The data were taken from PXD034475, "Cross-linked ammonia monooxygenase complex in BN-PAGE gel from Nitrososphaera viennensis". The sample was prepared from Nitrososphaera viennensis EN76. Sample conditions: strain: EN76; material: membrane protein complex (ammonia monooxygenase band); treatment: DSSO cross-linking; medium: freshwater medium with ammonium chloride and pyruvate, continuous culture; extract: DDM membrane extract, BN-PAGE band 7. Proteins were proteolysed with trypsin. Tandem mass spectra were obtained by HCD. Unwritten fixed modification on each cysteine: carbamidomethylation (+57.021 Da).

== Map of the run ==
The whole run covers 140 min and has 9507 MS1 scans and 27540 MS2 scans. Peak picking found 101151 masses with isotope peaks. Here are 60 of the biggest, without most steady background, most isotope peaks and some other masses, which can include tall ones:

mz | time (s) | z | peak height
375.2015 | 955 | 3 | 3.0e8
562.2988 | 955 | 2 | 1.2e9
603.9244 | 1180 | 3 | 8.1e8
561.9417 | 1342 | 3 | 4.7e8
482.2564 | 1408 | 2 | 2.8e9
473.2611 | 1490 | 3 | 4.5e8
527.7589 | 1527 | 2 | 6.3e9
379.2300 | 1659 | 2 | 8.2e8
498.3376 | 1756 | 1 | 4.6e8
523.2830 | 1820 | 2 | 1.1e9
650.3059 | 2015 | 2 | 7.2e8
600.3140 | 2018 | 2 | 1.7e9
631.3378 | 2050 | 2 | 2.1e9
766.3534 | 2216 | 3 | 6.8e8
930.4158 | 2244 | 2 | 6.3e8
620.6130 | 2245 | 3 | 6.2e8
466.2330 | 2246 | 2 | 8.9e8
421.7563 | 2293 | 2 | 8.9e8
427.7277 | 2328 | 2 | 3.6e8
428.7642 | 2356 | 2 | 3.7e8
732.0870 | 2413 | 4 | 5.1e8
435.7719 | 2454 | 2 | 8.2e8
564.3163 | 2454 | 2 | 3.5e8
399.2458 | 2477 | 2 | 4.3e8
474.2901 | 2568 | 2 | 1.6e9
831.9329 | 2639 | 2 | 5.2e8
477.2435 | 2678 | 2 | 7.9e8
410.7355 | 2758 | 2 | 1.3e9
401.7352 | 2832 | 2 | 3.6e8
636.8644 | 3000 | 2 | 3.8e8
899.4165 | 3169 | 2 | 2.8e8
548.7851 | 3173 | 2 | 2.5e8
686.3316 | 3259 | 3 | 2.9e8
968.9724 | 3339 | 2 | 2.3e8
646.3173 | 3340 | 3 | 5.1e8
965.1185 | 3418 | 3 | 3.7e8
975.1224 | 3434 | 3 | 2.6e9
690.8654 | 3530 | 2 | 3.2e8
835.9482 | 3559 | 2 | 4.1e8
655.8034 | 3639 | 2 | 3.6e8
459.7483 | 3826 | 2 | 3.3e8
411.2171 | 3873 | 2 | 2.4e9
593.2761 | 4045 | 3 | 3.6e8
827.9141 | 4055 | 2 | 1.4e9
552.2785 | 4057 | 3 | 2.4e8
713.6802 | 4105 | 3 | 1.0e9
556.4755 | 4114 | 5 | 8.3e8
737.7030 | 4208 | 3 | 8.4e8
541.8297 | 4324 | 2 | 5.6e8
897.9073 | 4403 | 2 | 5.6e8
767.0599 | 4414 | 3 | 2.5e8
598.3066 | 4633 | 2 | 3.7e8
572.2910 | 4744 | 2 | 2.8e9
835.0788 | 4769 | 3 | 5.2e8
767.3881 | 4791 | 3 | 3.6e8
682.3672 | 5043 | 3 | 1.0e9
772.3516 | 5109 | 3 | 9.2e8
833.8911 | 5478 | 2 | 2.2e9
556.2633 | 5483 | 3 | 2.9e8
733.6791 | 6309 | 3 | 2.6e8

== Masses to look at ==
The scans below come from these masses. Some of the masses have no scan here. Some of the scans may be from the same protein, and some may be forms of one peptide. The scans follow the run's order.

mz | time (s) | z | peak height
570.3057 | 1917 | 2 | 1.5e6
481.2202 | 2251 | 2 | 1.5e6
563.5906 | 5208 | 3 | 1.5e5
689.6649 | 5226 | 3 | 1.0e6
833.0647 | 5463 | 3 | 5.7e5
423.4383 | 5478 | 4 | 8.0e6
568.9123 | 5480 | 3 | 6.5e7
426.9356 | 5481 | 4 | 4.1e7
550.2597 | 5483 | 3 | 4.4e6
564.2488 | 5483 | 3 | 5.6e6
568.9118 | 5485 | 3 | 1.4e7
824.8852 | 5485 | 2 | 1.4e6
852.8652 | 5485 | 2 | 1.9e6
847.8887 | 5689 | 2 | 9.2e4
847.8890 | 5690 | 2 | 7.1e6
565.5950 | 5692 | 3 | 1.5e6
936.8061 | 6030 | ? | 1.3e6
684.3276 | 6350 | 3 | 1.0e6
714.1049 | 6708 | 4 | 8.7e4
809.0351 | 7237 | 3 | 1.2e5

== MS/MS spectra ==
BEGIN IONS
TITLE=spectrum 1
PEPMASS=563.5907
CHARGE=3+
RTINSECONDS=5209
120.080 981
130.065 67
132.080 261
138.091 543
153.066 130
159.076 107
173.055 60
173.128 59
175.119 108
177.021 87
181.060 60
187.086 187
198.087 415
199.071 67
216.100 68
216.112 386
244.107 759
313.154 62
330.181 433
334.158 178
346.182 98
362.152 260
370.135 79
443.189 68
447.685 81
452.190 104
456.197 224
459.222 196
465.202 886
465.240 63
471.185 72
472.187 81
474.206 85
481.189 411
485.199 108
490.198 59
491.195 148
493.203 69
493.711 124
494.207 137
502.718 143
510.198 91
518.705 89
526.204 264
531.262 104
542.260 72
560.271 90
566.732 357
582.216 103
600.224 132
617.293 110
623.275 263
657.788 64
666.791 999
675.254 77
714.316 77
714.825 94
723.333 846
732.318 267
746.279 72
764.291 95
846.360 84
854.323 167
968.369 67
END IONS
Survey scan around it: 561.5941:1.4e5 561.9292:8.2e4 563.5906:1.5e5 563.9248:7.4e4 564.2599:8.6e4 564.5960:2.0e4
Plausible peptides:
1. GWLSLFSESENAGNR with a sodium ion in place of a proton (+21.982 Da); the site is not settled (90%)
Source protein: Ammonia monooxygenase subunit B (amoB, A0A060HVN7)
Ion assignments:
y1: 175.119
y3: 346.182
y5: 531.262
y9 2+: 493.203
y10 2+: 566.732
y11 2+: 623.275
y12 2+: 666.791
y13 2+: 723.333
b2: 244.107
y9-NH3: 968.369
y12-H2O 2+: 657.788
y13-NH3 2+: 714.825
a2: 216.112
imm(F): 120.080

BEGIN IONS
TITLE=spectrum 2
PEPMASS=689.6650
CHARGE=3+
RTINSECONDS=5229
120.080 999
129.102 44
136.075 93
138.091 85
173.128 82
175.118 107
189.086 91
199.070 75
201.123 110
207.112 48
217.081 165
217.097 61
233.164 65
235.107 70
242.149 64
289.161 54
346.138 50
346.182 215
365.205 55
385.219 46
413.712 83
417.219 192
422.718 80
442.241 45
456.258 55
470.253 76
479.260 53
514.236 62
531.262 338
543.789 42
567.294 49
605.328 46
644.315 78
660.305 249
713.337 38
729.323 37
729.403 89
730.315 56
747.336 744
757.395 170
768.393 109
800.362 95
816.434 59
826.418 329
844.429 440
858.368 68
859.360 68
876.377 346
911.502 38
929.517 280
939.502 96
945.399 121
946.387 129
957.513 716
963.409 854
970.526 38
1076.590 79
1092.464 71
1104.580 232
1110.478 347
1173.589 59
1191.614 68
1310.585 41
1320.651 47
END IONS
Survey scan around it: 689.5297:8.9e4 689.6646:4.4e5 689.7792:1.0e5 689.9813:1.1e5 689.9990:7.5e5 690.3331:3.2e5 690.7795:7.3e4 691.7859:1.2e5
Relative to scan 1, this peptide measures about 378.22 Da heavier. Recurring here: scan 1's y1, y3 and y5.
Plausible peptides:
1. DLRGW[Oxidation]LSLFSESENAGNR (90%)
Source protein: Ammonia monooxygenase subunit B (amoB, A0A060HVN7)
Ion assignments:
y1: 175.118
y2: 289.161
y3: 346.182
y4: 417.219
y5: 531.262
y6: 660.305
y7: 747.336
y8: 876.377
y9: 963.409
y10: 1110.478
y12: 1310.585
b3: 385.219
b4: 442.241
b5: 644.315
b6: 757.395
b7: 844.429
b7 2+: 422.718
b8: 957.513
b8 2+: 479.260
b9: 1104.580
b10: 1191.614
b11: 1320.651
y5-NH3: 514.236
y7-H2O: 729.323
y7-NH3: 730.315
y8-H2O: 858.368
y9-H2O: 945.399
y9-NH3: 946.387
y10-H2O: 1092.464
b7-H2O: 826.418
b7-H2O 2+: 413.712
b8-H2O: 939.502
b8-H2O 2+: 470.253
b9-H2O 2+: 543.789
a2: 201.123
a6: 729.403
a7: 816.434
a8: 929.517
a9: 1076.590
internal-SE-CO: 189.086
internal-SE-H2O: 199.070
internal-FS-CO: 207.112
internal-SE: 217.081
internal-FS-H2O: 217.097
internal-FS: 235.107
imm(F): 120.080

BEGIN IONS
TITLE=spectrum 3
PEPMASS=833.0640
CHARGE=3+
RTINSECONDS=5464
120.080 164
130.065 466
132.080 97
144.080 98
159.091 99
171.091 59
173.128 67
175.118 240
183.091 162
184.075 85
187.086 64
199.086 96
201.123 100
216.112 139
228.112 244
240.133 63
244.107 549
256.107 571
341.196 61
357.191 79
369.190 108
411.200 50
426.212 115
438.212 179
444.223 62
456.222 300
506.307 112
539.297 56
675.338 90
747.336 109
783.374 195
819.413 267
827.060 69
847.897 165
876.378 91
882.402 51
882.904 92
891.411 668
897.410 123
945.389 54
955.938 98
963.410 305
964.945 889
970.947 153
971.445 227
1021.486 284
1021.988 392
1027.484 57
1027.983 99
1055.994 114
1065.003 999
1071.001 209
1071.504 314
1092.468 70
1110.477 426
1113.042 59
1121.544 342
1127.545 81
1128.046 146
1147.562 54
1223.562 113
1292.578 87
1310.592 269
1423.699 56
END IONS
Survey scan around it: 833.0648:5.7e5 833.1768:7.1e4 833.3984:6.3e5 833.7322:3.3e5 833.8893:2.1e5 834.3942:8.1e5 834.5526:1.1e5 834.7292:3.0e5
Plausible peptides:
1. GWLSLFS[Formyl]ESENAGNRWEFLAR (20%)
2. GWLSLFSES[Formyl]ENAGNRWEFLAR (15%)
3. none of these (65%)
Source protein: Ammonia monooxygenase subunit B (amoB, A0A060HVN7), if the peptide is right
Ion assignments (best match):
y1: 175.118
y4: 506.307
y15 2+: 897.410
y16 2+: 970.947
y17 2+: 1027.484
y18 2+: 1071.001
y19 2+: 1127.545
b2: 244.107
b3: 357.191
b4: 444.223
b4-H2O: 426.212
b5-H2O: 539.297
a2: 216.112
prec-H2O 3+: 827.060
imm(F): 120.080
imm(W): 159.091
y16 2+ isotope: 971.445
y17 2+ isotope: 1027.983
y18 2+ isotope: 1071.504
y19 2+ isotope: 1128.046

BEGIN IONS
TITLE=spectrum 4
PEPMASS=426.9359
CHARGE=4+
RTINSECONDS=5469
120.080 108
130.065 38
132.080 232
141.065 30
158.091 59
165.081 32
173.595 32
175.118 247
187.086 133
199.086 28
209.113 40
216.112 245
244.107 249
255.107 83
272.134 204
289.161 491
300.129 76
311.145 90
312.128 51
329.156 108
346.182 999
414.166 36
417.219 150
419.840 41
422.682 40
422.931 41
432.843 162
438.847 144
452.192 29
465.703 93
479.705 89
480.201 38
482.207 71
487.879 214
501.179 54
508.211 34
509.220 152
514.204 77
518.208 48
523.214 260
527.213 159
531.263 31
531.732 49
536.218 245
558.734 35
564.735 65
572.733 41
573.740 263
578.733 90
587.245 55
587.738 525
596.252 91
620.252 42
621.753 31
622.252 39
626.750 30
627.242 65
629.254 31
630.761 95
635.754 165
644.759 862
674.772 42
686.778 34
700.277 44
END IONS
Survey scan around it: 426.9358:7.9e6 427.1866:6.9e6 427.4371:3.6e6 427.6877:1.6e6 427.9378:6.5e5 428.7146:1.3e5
Relative to scan 1, this peptide measures about 15.96 Da heavier. Recurring here: scan 1's b2, y1, y3 and y5. Moved by the same mass, divided by the ion's charge: that scan's y9 2+ to 501.179, y12 2+ to 674.772.
Plausible peptides:
1. GWLSLFSESENAGNR, carrying a calcium ion in place of two protons (+37.947 Da) at an undetermined site (90%)
Source protein: Ammonia monooxygenase subunit B (amoB, A0A060HVN7)
Ion assignments:
y1: 175.118
y2: 289.161
y3: 346.182
y3 2+: 173.595
y4: 417.219
y4 2+: 209.113
y5: 531.263
y9 2+: 501.179
y12 2+: 674.772
b2: 244.107
y1-NH3: 158.091
y2-NH3: 272.134
y3-NH3: 329.156
y3-NH3 2+: 165.081
y11-H2O 2+: 622.252
a2: 216.112
prec-NH3 4+: 422.682
imm(F): 120.080
prec-NH3 4+ isotope: 422.931

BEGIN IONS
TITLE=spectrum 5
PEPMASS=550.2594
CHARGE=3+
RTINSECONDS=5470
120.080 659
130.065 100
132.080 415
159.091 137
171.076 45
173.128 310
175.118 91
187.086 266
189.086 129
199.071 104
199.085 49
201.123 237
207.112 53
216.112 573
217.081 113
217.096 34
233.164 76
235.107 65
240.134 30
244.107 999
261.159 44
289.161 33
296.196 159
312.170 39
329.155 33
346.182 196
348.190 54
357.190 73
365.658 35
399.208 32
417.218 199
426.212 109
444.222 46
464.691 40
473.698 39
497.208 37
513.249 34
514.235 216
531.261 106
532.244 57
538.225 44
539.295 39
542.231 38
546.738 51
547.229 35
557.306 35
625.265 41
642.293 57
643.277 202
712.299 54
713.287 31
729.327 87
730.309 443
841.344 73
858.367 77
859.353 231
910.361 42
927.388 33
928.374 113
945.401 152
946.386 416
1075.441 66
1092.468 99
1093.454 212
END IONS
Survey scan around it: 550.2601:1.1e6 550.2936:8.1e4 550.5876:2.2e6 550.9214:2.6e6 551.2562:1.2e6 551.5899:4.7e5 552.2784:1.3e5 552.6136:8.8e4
Compared with scan 1, this peptide measures about 39.99 Da lighter. The peaks in common include that scan's b2, y1, y3 and y5. Shifted by that mass, divided by the ion's charge: scan 1's y10 2+ to 546.738.
Plausible peptides:
1. GWLSLFSESE[Dehydrated]NAGNR (70%)
2. GWLSLFSES[Dehydrated]ENAGNR (20%)
Source protein: Ammonia monooxygenase subunit B (amoB, A0A060HVN7)
Ion assignments (best match):
y1: 175.118
y2: 289.161
y3: 346.182
y4: 417.218
y5: 531.261
y6: 642.293
y7: 729.327
y8: 858.367
y9: 945.401
y10: 1092.468
y10 2+: 546.738
b2: 244.107
b3: 357.190
b4: 444.222
b5: 557.306
y3-NH3: 329.155
y4-H2O: 399.208
y5-NH3: 514.235
y6-NH3: 625.265
y7-NH3: 712.299
y8-NH3: 841.344
y9-H2O: 927.388
y9-NH3: 928.374
y9-NH3 2+: 464.691
y10-NH3: 1075.441
y10-NH3 2+: 538.225
b4-H2O: 426.212
b5-H2O: 539.295
a2: 216.112
internal-SE[Dehydrated]-CO: 171.076
internal-LS-CO: 173.128
internal-SE-CO: 189.086
internal-SE[Dehydrated]: 199.071
internal-LS: 201.123
internal-FS-CO: 207.112
internal-SE: 217.081
internal-FS-H2O: 217.096
internal-LF-CO: 233.164
internal-FS: 235.107
internal-LF: 261.159
internal-SLF: 348.190
imm(F): 120.080
imm(W): 159.091

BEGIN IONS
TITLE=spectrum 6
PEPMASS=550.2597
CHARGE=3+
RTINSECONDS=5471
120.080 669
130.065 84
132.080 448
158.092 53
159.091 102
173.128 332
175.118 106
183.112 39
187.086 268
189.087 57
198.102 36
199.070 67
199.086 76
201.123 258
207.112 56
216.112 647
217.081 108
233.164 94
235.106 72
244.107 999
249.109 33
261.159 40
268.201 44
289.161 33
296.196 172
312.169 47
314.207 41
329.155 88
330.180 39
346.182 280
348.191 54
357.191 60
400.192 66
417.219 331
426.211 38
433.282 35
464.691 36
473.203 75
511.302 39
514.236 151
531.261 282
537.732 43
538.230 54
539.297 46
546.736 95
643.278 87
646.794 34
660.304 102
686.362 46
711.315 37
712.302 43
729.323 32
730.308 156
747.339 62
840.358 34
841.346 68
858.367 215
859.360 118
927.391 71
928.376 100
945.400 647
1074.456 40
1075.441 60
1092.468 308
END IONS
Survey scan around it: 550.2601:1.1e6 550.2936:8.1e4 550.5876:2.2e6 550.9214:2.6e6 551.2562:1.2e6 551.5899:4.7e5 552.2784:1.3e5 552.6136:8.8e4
Relative to scan 1, the neutral mass is about 39.99 Da lighter. Recurring here: scan 1's b2, y1, y3 and y5. Shifted by that mass, divided by the ion's charge: that scan's y9 2+ to 473.203, y10 2+ to 546.736, y12 2+ to 646.794.
Plausible peptides:
1. GWLSLFSE[Dehydrated]SENAGNR (50%)
2. GWLSLFSES[Dehydrated]ENAGNR (35%)
Source protein: Ammonia monooxygenase subunit B (amoB, A0A060HVN7)
Ion assignments (best match):
y1: 175.118
y2: 289.161
y3: 346.182
y4: 417.219
y5: 531.261
y6: 660.304
y7: 747.339
y8: 858.367
y9: 945.400
y9 2+: 473.203
y10: 1092.468
y10 2+: 546.736
y12 2+: 646.794
b2: 244.107
b3: 357.191
y1-NH3: 158.092
y3-NH3: 329.155
y4-NH3: 400.192
y5-NH3: 514.236
y6-NH3: 643.278
y7-H2O: 729.323
y7-NH3: 730.308
y8-H2O: 840.358
y8-NH3: 841.346
y9-H2O: 927.391
y9-NH3: 928.376
y9-NH3 2+: 464.691
y10-H2O: 1074.456
y10-NH3: 1075.441
y10-H2O 2+: 537.732
b4-H2O: 426.211
b5-H2O: 539.297
b6-H2O: 686.362
a2: 216.112
internal-LS-CO: 173.128
internal-LS-H2O: 183.112
internal-SE-CO: 189.087
internal-SE[Dehydrated]: 199.070
internal-LS: 201.123
internal-FS-CO: 207.112
internal-SE: 217.081
internal-LF-CO: 233.164
internal-FS: 235.106
internal-LF: 261.159
internal-LSL-H2O: 296.196
internal-LSL: 314.207
internal-SLF-H2O: 330.180
internal-SLF: 348.191
imm(F): 120.080
imm(W): 159.091
y10-H2O 2+ isotope: 538.230

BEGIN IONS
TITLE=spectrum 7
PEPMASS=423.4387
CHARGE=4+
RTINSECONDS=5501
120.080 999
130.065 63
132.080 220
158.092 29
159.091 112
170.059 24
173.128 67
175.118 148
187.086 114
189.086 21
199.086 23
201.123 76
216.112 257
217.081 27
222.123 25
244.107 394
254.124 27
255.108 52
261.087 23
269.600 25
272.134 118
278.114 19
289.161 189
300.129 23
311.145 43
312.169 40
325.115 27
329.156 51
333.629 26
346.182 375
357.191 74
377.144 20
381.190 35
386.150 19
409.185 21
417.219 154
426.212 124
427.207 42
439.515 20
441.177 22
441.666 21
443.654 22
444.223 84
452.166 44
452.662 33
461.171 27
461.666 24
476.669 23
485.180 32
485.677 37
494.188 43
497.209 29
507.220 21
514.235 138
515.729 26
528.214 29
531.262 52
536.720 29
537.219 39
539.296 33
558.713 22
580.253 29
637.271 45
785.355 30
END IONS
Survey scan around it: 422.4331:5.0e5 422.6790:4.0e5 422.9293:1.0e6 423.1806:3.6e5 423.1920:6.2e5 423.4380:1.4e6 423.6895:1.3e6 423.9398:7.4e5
Relative to scan 1, the neutral mass is about 1.98 Da heavier. The peaks in common include that scan's b2, y1, y3 and y5. Moved by the same mass, divided by the ion's charge: that scan's y9 2+ to 494.188.
Plausible peptides:
1. GWLSLFSESENAGNR + an aluminium ion in place of three protons (+23.958 Da) (site open) (90%)
Source protein: Ammonia monooxygenase subunit B (amoB, A0A060HVN7)
Ion assignments:
y1: 175.118
y2: 289.161
y3: 346.182
y4: 417.219
y5: 531.262
y9 2+: 494.188
y14 4+: 409.185
b2: 244.107
b3: 357.191
b4: 444.223
y1-NH3: 158.092
y2-NH3: 272.134
y3-NH3: 329.156
y5-NH3: 514.235
y8-H2O 2+: 441.666
y9-H2O 2+: 485.180
y9-NH3 2+: 485.677
y10-H2O 2+: 558.713
b4-H2O: 426.212
b5-H2O: 539.296
a2: 216.112
internal-LS-CO: 173.128
internal-SE-CO: 189.086
internal-LS: 201.123
internal-SE: 217.081
imm(F): 120.080
imm(W): 159.091

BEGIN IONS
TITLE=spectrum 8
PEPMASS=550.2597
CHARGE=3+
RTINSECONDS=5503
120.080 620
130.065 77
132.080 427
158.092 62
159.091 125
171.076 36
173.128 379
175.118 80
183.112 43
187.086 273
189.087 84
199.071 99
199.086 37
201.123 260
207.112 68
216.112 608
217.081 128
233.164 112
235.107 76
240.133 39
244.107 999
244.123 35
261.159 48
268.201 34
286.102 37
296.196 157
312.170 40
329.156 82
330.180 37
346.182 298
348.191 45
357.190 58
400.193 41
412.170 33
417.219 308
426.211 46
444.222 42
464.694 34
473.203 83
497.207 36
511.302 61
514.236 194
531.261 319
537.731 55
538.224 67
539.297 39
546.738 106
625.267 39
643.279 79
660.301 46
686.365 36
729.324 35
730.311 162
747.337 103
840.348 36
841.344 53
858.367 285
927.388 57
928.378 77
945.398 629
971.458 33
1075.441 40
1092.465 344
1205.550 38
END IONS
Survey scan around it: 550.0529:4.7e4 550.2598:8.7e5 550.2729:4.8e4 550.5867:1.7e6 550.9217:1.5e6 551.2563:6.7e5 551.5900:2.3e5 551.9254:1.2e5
Relative to scan 1, the neutral mass is about 39.99 Da lighter. Shared peaks include that scan's b2, y1, y3 and y5. Moved by the same mass, divided by the ion's charge: scan 1's y9 2+ to 473.203, y10 2+ to 546.738.
Plausible peptides:
1. GWLSLFSE[Dehydrated]SENAGNR (85%)
2. none of these (15%)
Source protein: Ammonia monooxygenase subunit B (amoB, A0A060HVN7)
Ion assignments:
y1: 175.118
y3: 346.182
y4: 417.219
y5: 531.261
y6: 660.301
y7: 747.337
y8: 858.367
y9: 945.398
y9 2+: 473.203
y10: 1092.465
y10 2+: 546.738
y11: 1205.550
b2: 244.107
b3: 357.190
b4: 444.222
y1-NH3: 158.092
y3-NH3: 329.156
y4-NH3: 400.193
y5-NH3: 514.236
y6-NH3: 643.279
y7-H2O: 729.324
y7-NH3: 730.311
y8-H2O: 840.348
y8-NH3: 841.344
y9-H2O: 927.388
y9-NH3: 928.378
y9-NH3 2+: 464.694
y10-NH3: 1075.441
y10-H2O 2+: 537.731
y10-NH3 2+: 538.224
b4-H2O: 426.211
b5-H2O: 539.297
b6-H2O: 686.365
b9-H2O: 971.458
a2: 216.112
internal-SE[Dehydrated]-CO: 171.076
internal-LS-CO: 173.128
internal-LS-H2O: 183.112
internal-SE-CO: 189.087
internal-SE[Dehydrated]: 199.071
internal-LS: 201.123
internal-FS-CO: 207.112
internal-SE: 217.081
internal-LF-CO: 233.164
internal-FS: 235.107
internal-LF: 261.159
internal-SE[Dehydrated]S: 286.102
internal-SLF-H2O: 330.180
internal-SLF: 348.191
imm(F): 120.080
imm(W): 159.091

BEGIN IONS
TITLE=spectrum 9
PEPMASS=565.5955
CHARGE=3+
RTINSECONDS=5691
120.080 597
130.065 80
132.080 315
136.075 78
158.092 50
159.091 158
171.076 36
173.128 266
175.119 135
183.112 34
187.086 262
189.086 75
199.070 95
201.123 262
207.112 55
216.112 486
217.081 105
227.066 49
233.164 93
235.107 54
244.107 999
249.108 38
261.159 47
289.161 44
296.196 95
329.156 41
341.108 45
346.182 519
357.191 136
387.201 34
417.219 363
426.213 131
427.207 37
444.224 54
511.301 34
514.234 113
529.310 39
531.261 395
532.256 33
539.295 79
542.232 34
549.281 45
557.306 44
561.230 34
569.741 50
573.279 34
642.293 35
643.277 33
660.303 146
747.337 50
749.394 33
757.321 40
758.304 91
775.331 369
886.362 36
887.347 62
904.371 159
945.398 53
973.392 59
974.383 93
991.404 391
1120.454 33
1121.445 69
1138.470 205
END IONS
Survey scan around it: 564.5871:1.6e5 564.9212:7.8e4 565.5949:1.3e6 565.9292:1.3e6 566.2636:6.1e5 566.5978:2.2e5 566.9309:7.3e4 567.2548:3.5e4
Against scan 7, the neutral mass is about 4.04 Da heavier. The peaks in common include scan 7's b2, b3, b4, y1, y2, y3, y4 and y5.
Plausible peptides:
1. GWLSLFSES[Formyl]ENAGNR (90%)
Source protein: Ammonia monooxygenase subunit B (amoB, A0A060HVN7)
Ion assignments:
y1: 175.119
y2: 289.161
y3: 346.182
y4: 417.219
y5: 531.261
y6: 660.303
y7: 775.331
y8: 904.371
y9: 991.404
y10: 1138.470
y10 2+: 569.741
b2: 244.107
b3: 357.191
b4: 444.224
b5: 557.306
y1-NH3: 158.092
y3-NH3: 329.156
y5-NH3: 514.234
y6-H2O: 642.293
y6-NH3: 643.277
y7-H2O: 757.321
y7-NH3: 758.304
y8-H2O: 886.362
y8-NH3: 887.347
y9-H2O: 973.392
y9-NH3: 974.383
y10-H2O: 1120.454
y10-NH3: 1121.445
y10-NH3 2+: 561.230
b4-H2O: 426.213
b5-H2O: 539.295
a2: 216.112
a5: 529.310
internal-LS-CO: 173.128
internal-LS-H2O: 183.112
internal-SE-CO: 189.086
internal-SE-H2O: 199.070
internal-LS: 201.123
internal-FS-CO: 207.112
internal-SE: 217.081
internal-LF-CO: 233.164
internal-FS: 235.107
internal-LF: 261.159
internal-WLS: 387.201
imm(F): 120.080
imm(W): 159.091

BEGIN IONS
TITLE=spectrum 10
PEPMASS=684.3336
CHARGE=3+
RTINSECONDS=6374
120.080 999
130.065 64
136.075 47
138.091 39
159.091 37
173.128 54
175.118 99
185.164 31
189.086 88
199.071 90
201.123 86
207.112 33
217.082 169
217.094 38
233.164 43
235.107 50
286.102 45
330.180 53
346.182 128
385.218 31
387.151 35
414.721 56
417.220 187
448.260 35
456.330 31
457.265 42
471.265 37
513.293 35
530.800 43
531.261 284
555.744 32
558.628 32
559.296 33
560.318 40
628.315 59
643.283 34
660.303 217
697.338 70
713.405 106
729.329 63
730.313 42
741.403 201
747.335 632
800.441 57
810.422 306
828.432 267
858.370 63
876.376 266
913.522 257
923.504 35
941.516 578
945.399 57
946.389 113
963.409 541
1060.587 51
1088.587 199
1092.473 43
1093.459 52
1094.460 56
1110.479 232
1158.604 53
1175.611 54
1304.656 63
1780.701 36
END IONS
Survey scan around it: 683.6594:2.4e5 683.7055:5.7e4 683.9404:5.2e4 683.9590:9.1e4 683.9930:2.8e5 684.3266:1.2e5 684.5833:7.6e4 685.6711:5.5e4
Against scan 2, the neutral mass is about 15.99 Da lighter. Shared peaks include scan 2's y3, y4, y5, y6, y7, y8, y9 and y10. Shifted by that mass, divided by the ion's charge: scan 2's b5 to 628.315, b6 to 741.403, b7 to 828.432, b7 2+ to 414.721, b8 to 941.516.
Plausible peptides:
1. DLRGWLSLFSESENAGNR (99%)
Source protein: Ammonia monooxygenase subunit B (amoB, A0A060HVN7)
Ion assignments:
y1: 175.118
y3: 346.182
y4: 417.220
y5: 531.261
y6: 660.303
y7: 747.335
y8: 876.376
y9: 963.409
y10: 1110.479
y10 2+: 555.744
b3: 385.218
b5: 628.315
b6: 741.403
b7: 828.432
b7 2+: 414.721
b8: 941.516
b8 2+: 471.265
b9: 1088.587
b10: 1175.611
b11: 1304.656
y6-NH3: 643.283
y7-H2O: 729.329
y7-NH3: 730.313
y8-H2O: 858.370
y9-H2O: 945.399
y9-NH3: 946.389
y10-H2O: 1092.473
y10-NH3: 1093.459
b7-H2O: 810.422
b8-H2O: 923.504
a2: 201.123
a6: 713.405
a7: 800.441
a8: 913.522
a9: 1060.587
internal-SE-CO: 189.086
internal-SE-H2O: 199.071
internal-FS-CO: 207.112
internal-SE: 217.082
internal-FS-H2O: 217.094
internal-FS: 235.107
internal-LRGW: 513.293
imm(F): 120.080
imm(W): 159.091
y10-NH3 isotope: 1094.460

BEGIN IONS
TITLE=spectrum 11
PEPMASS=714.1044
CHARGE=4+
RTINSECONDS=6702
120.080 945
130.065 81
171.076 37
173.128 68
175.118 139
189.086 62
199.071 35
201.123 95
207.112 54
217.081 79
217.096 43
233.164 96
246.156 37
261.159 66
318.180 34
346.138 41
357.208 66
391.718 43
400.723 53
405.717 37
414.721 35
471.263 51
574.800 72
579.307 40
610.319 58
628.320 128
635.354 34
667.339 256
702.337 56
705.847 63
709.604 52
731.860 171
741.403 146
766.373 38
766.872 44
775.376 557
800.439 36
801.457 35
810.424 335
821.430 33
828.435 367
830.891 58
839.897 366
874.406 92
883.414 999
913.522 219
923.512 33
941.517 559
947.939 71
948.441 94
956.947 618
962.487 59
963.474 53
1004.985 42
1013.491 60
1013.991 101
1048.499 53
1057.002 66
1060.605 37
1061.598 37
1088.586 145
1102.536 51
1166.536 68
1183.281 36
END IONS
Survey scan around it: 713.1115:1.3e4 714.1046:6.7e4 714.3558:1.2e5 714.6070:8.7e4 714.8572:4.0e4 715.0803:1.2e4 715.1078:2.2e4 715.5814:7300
Relative to scan 10, this peptide measures about 802.41 Da heavier. Shared peaks include that scan's b5, b6, b7, b7 2+, b8, b8 2+, b9 and y1. Moved by the same mass, divided by the ion's charge: that scan's y10 2+ to 956.947 (y16 2+ here).
Plausible peptides:
1. DLRGWLSLFSESENAGNRWEFLAR (99%)
Source protein: Ammonia monooxygenase subunit B (amoB, A0A060HVN7)
Ion assignments:
y1: 175.118
y2: 246.156
y5: 635.354
y5 2+: 318.180
y6: 821.430
y9 2+: 574.800
y10 2+: 610.319
y11 2+: 667.339
y12 2+: 731.860
y13 2+: 775.376
y14 2+: 839.897
y15 2+: 883.414
y16 2+: 956.947
y17 2+: 1013.491
y18 2+: 1057.002
b5: 628.320
b6: 741.403
b7: 828.435
b7 2+: 414.721
b8: 941.517
b8 2+: 471.263
b9: 1088.586
y13-H2O 2+: 766.373
y14-H2O 2+: 830.891
y15-H2O 2+: 874.406
y16-H2O 2+: 947.939
y16-NH3 2+: 948.441
y17-NH3 2+: 1004.985
y18-NH3 2+: 1048.499
b7-H2O: 810.424
b7-H2O 2+: 405.717
b8-H2O: 923.512
b10-H2O 2+: 579.307
a2: 201.123
a7: 800.439
a8: 913.522
prec-H2O 4+: 709.604
internal-SE-CO: 189.086
internal-SE-H2O: 199.071
internal-SE: 217.081
internal-LF-CO: 233.164
internal-LF: 261.159
imm(F): 120.080
y13-H2O 2+ isotope: 766.872
y17 2+ isotope: 1013.991

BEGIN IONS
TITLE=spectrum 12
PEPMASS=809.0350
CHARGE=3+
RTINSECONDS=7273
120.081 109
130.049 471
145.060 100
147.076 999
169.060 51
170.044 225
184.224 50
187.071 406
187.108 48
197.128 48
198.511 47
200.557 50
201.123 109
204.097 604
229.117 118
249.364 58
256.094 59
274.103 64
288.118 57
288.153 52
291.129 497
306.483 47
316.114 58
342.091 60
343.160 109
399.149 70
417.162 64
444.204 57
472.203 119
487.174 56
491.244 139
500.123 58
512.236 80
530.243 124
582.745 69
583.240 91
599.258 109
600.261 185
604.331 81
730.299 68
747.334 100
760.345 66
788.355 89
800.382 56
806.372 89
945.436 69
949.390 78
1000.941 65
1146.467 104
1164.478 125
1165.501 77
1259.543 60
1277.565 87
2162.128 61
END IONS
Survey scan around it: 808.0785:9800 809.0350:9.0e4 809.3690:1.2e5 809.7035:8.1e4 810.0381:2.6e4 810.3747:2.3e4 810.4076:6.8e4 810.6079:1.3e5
Plausible peptides:
1. IDNEQFSDNTLQTGEELTVSGQ (99%)
Source protein: Ammonia monooxygenase subunit B (amoB, A0A060HVN7)
Ion assignments:
y1: 147.076
y2: 204.097
y3: 291.129
y5: 491.244
y6: 604.331
b2: 229.117
b3: 343.160
b4: 472.203
b5: 600.261
b6: 747.334
b8: 949.390
b10: 1164.478
b11: 1277.565
y1-NH3: 130.049
y2-NH3: 187.071
y3-NH3: 274.103
b5-NH3: 583.240
b6-NH3: 730.299
b10-H2O: 1146.467
b11-H2O: 1259.543
a2: 201.123
a4: 444.204
internal-SG: 145.060
internal-VS: 187.108
internal-TGE: 288.118
internal-TVS: 288.153
internal-GEE: 316.114
internal-TGEE: 417.162
internal-DNEQ: 487.174
imm(F): 120.081

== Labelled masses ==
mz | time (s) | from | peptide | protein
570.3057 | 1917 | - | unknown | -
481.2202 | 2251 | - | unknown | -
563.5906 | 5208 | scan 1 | GWLSLFSESENAGNR + a sodium ion in place of a proton (+21.982 Da) (site open) | amoB
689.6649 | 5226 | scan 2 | DLRGW[Oxidation]LSLFSESENAGNR | amoB
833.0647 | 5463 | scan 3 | GWLSLFS[Formyl]ESENAGNRWEFLAR (only a guess) | amoB, if the peptide is right
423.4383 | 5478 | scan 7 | GWLSLFSESENAGNR + an aluminium ion in place of three protons (+23.958 Da) (site open) | amoB
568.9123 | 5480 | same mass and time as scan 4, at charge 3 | GWLSLFSESENAGNR, carrying a calcium ion in place of two protons (+37.947 Da) at an undetermined site | amoB
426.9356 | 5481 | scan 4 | GWLSLFSESENAGNR, carrying a calcium ion in place of two protons (+37.947 Da) at an undetermined site | amoB
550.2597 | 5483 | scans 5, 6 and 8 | GWLSLFSE[Dehydrated]SENAGNR | amoB
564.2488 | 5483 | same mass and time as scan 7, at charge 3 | GWLSLFSESENAGNR plus an aluminium ion in place of three protons (+23.958 Da), site not determined | amoB
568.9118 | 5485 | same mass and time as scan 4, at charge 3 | GWLSLFSESENAGNR with a calcium ion in place of two protons (+37.947 Da) (unlocalised) | amoB
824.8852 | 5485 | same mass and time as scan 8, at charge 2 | GWLSLFSE[Dehydrated]SENAGNR | amoB
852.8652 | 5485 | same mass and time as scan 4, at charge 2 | GWLSLFSESENAGNR with a calcium ion in place of two protons (+37.947 Da) (unlocalised) | amoB
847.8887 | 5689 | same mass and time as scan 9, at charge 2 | GWLSLFSES[Formyl]ENAGNR | amoB
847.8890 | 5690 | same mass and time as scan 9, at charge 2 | GWLSLFSES[Formyl]ENAGNR | amoB
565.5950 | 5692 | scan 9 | GWLSLFSES[Formyl]ENAGNR | amoB
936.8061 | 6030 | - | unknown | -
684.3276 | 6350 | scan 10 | DLRGWLSLFSESENAGNR | amoB
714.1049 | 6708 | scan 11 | DLRGWLSLFSESENAGNRWEFLAR | amoB
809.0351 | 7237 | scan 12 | IDNEQFSDNTLQTGEELTVSGQ | amoB

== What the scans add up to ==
- Scans 1, 2, 4, 5, 6, 7, 8, 9, 10, 11 and 12: 4 peptides of Ammonia monooxygenase subunit B (amoB, A0A060HVN7). These scans cover residues 44-65 and 73-96 of its 185 residues. Scan 3 may belong here too.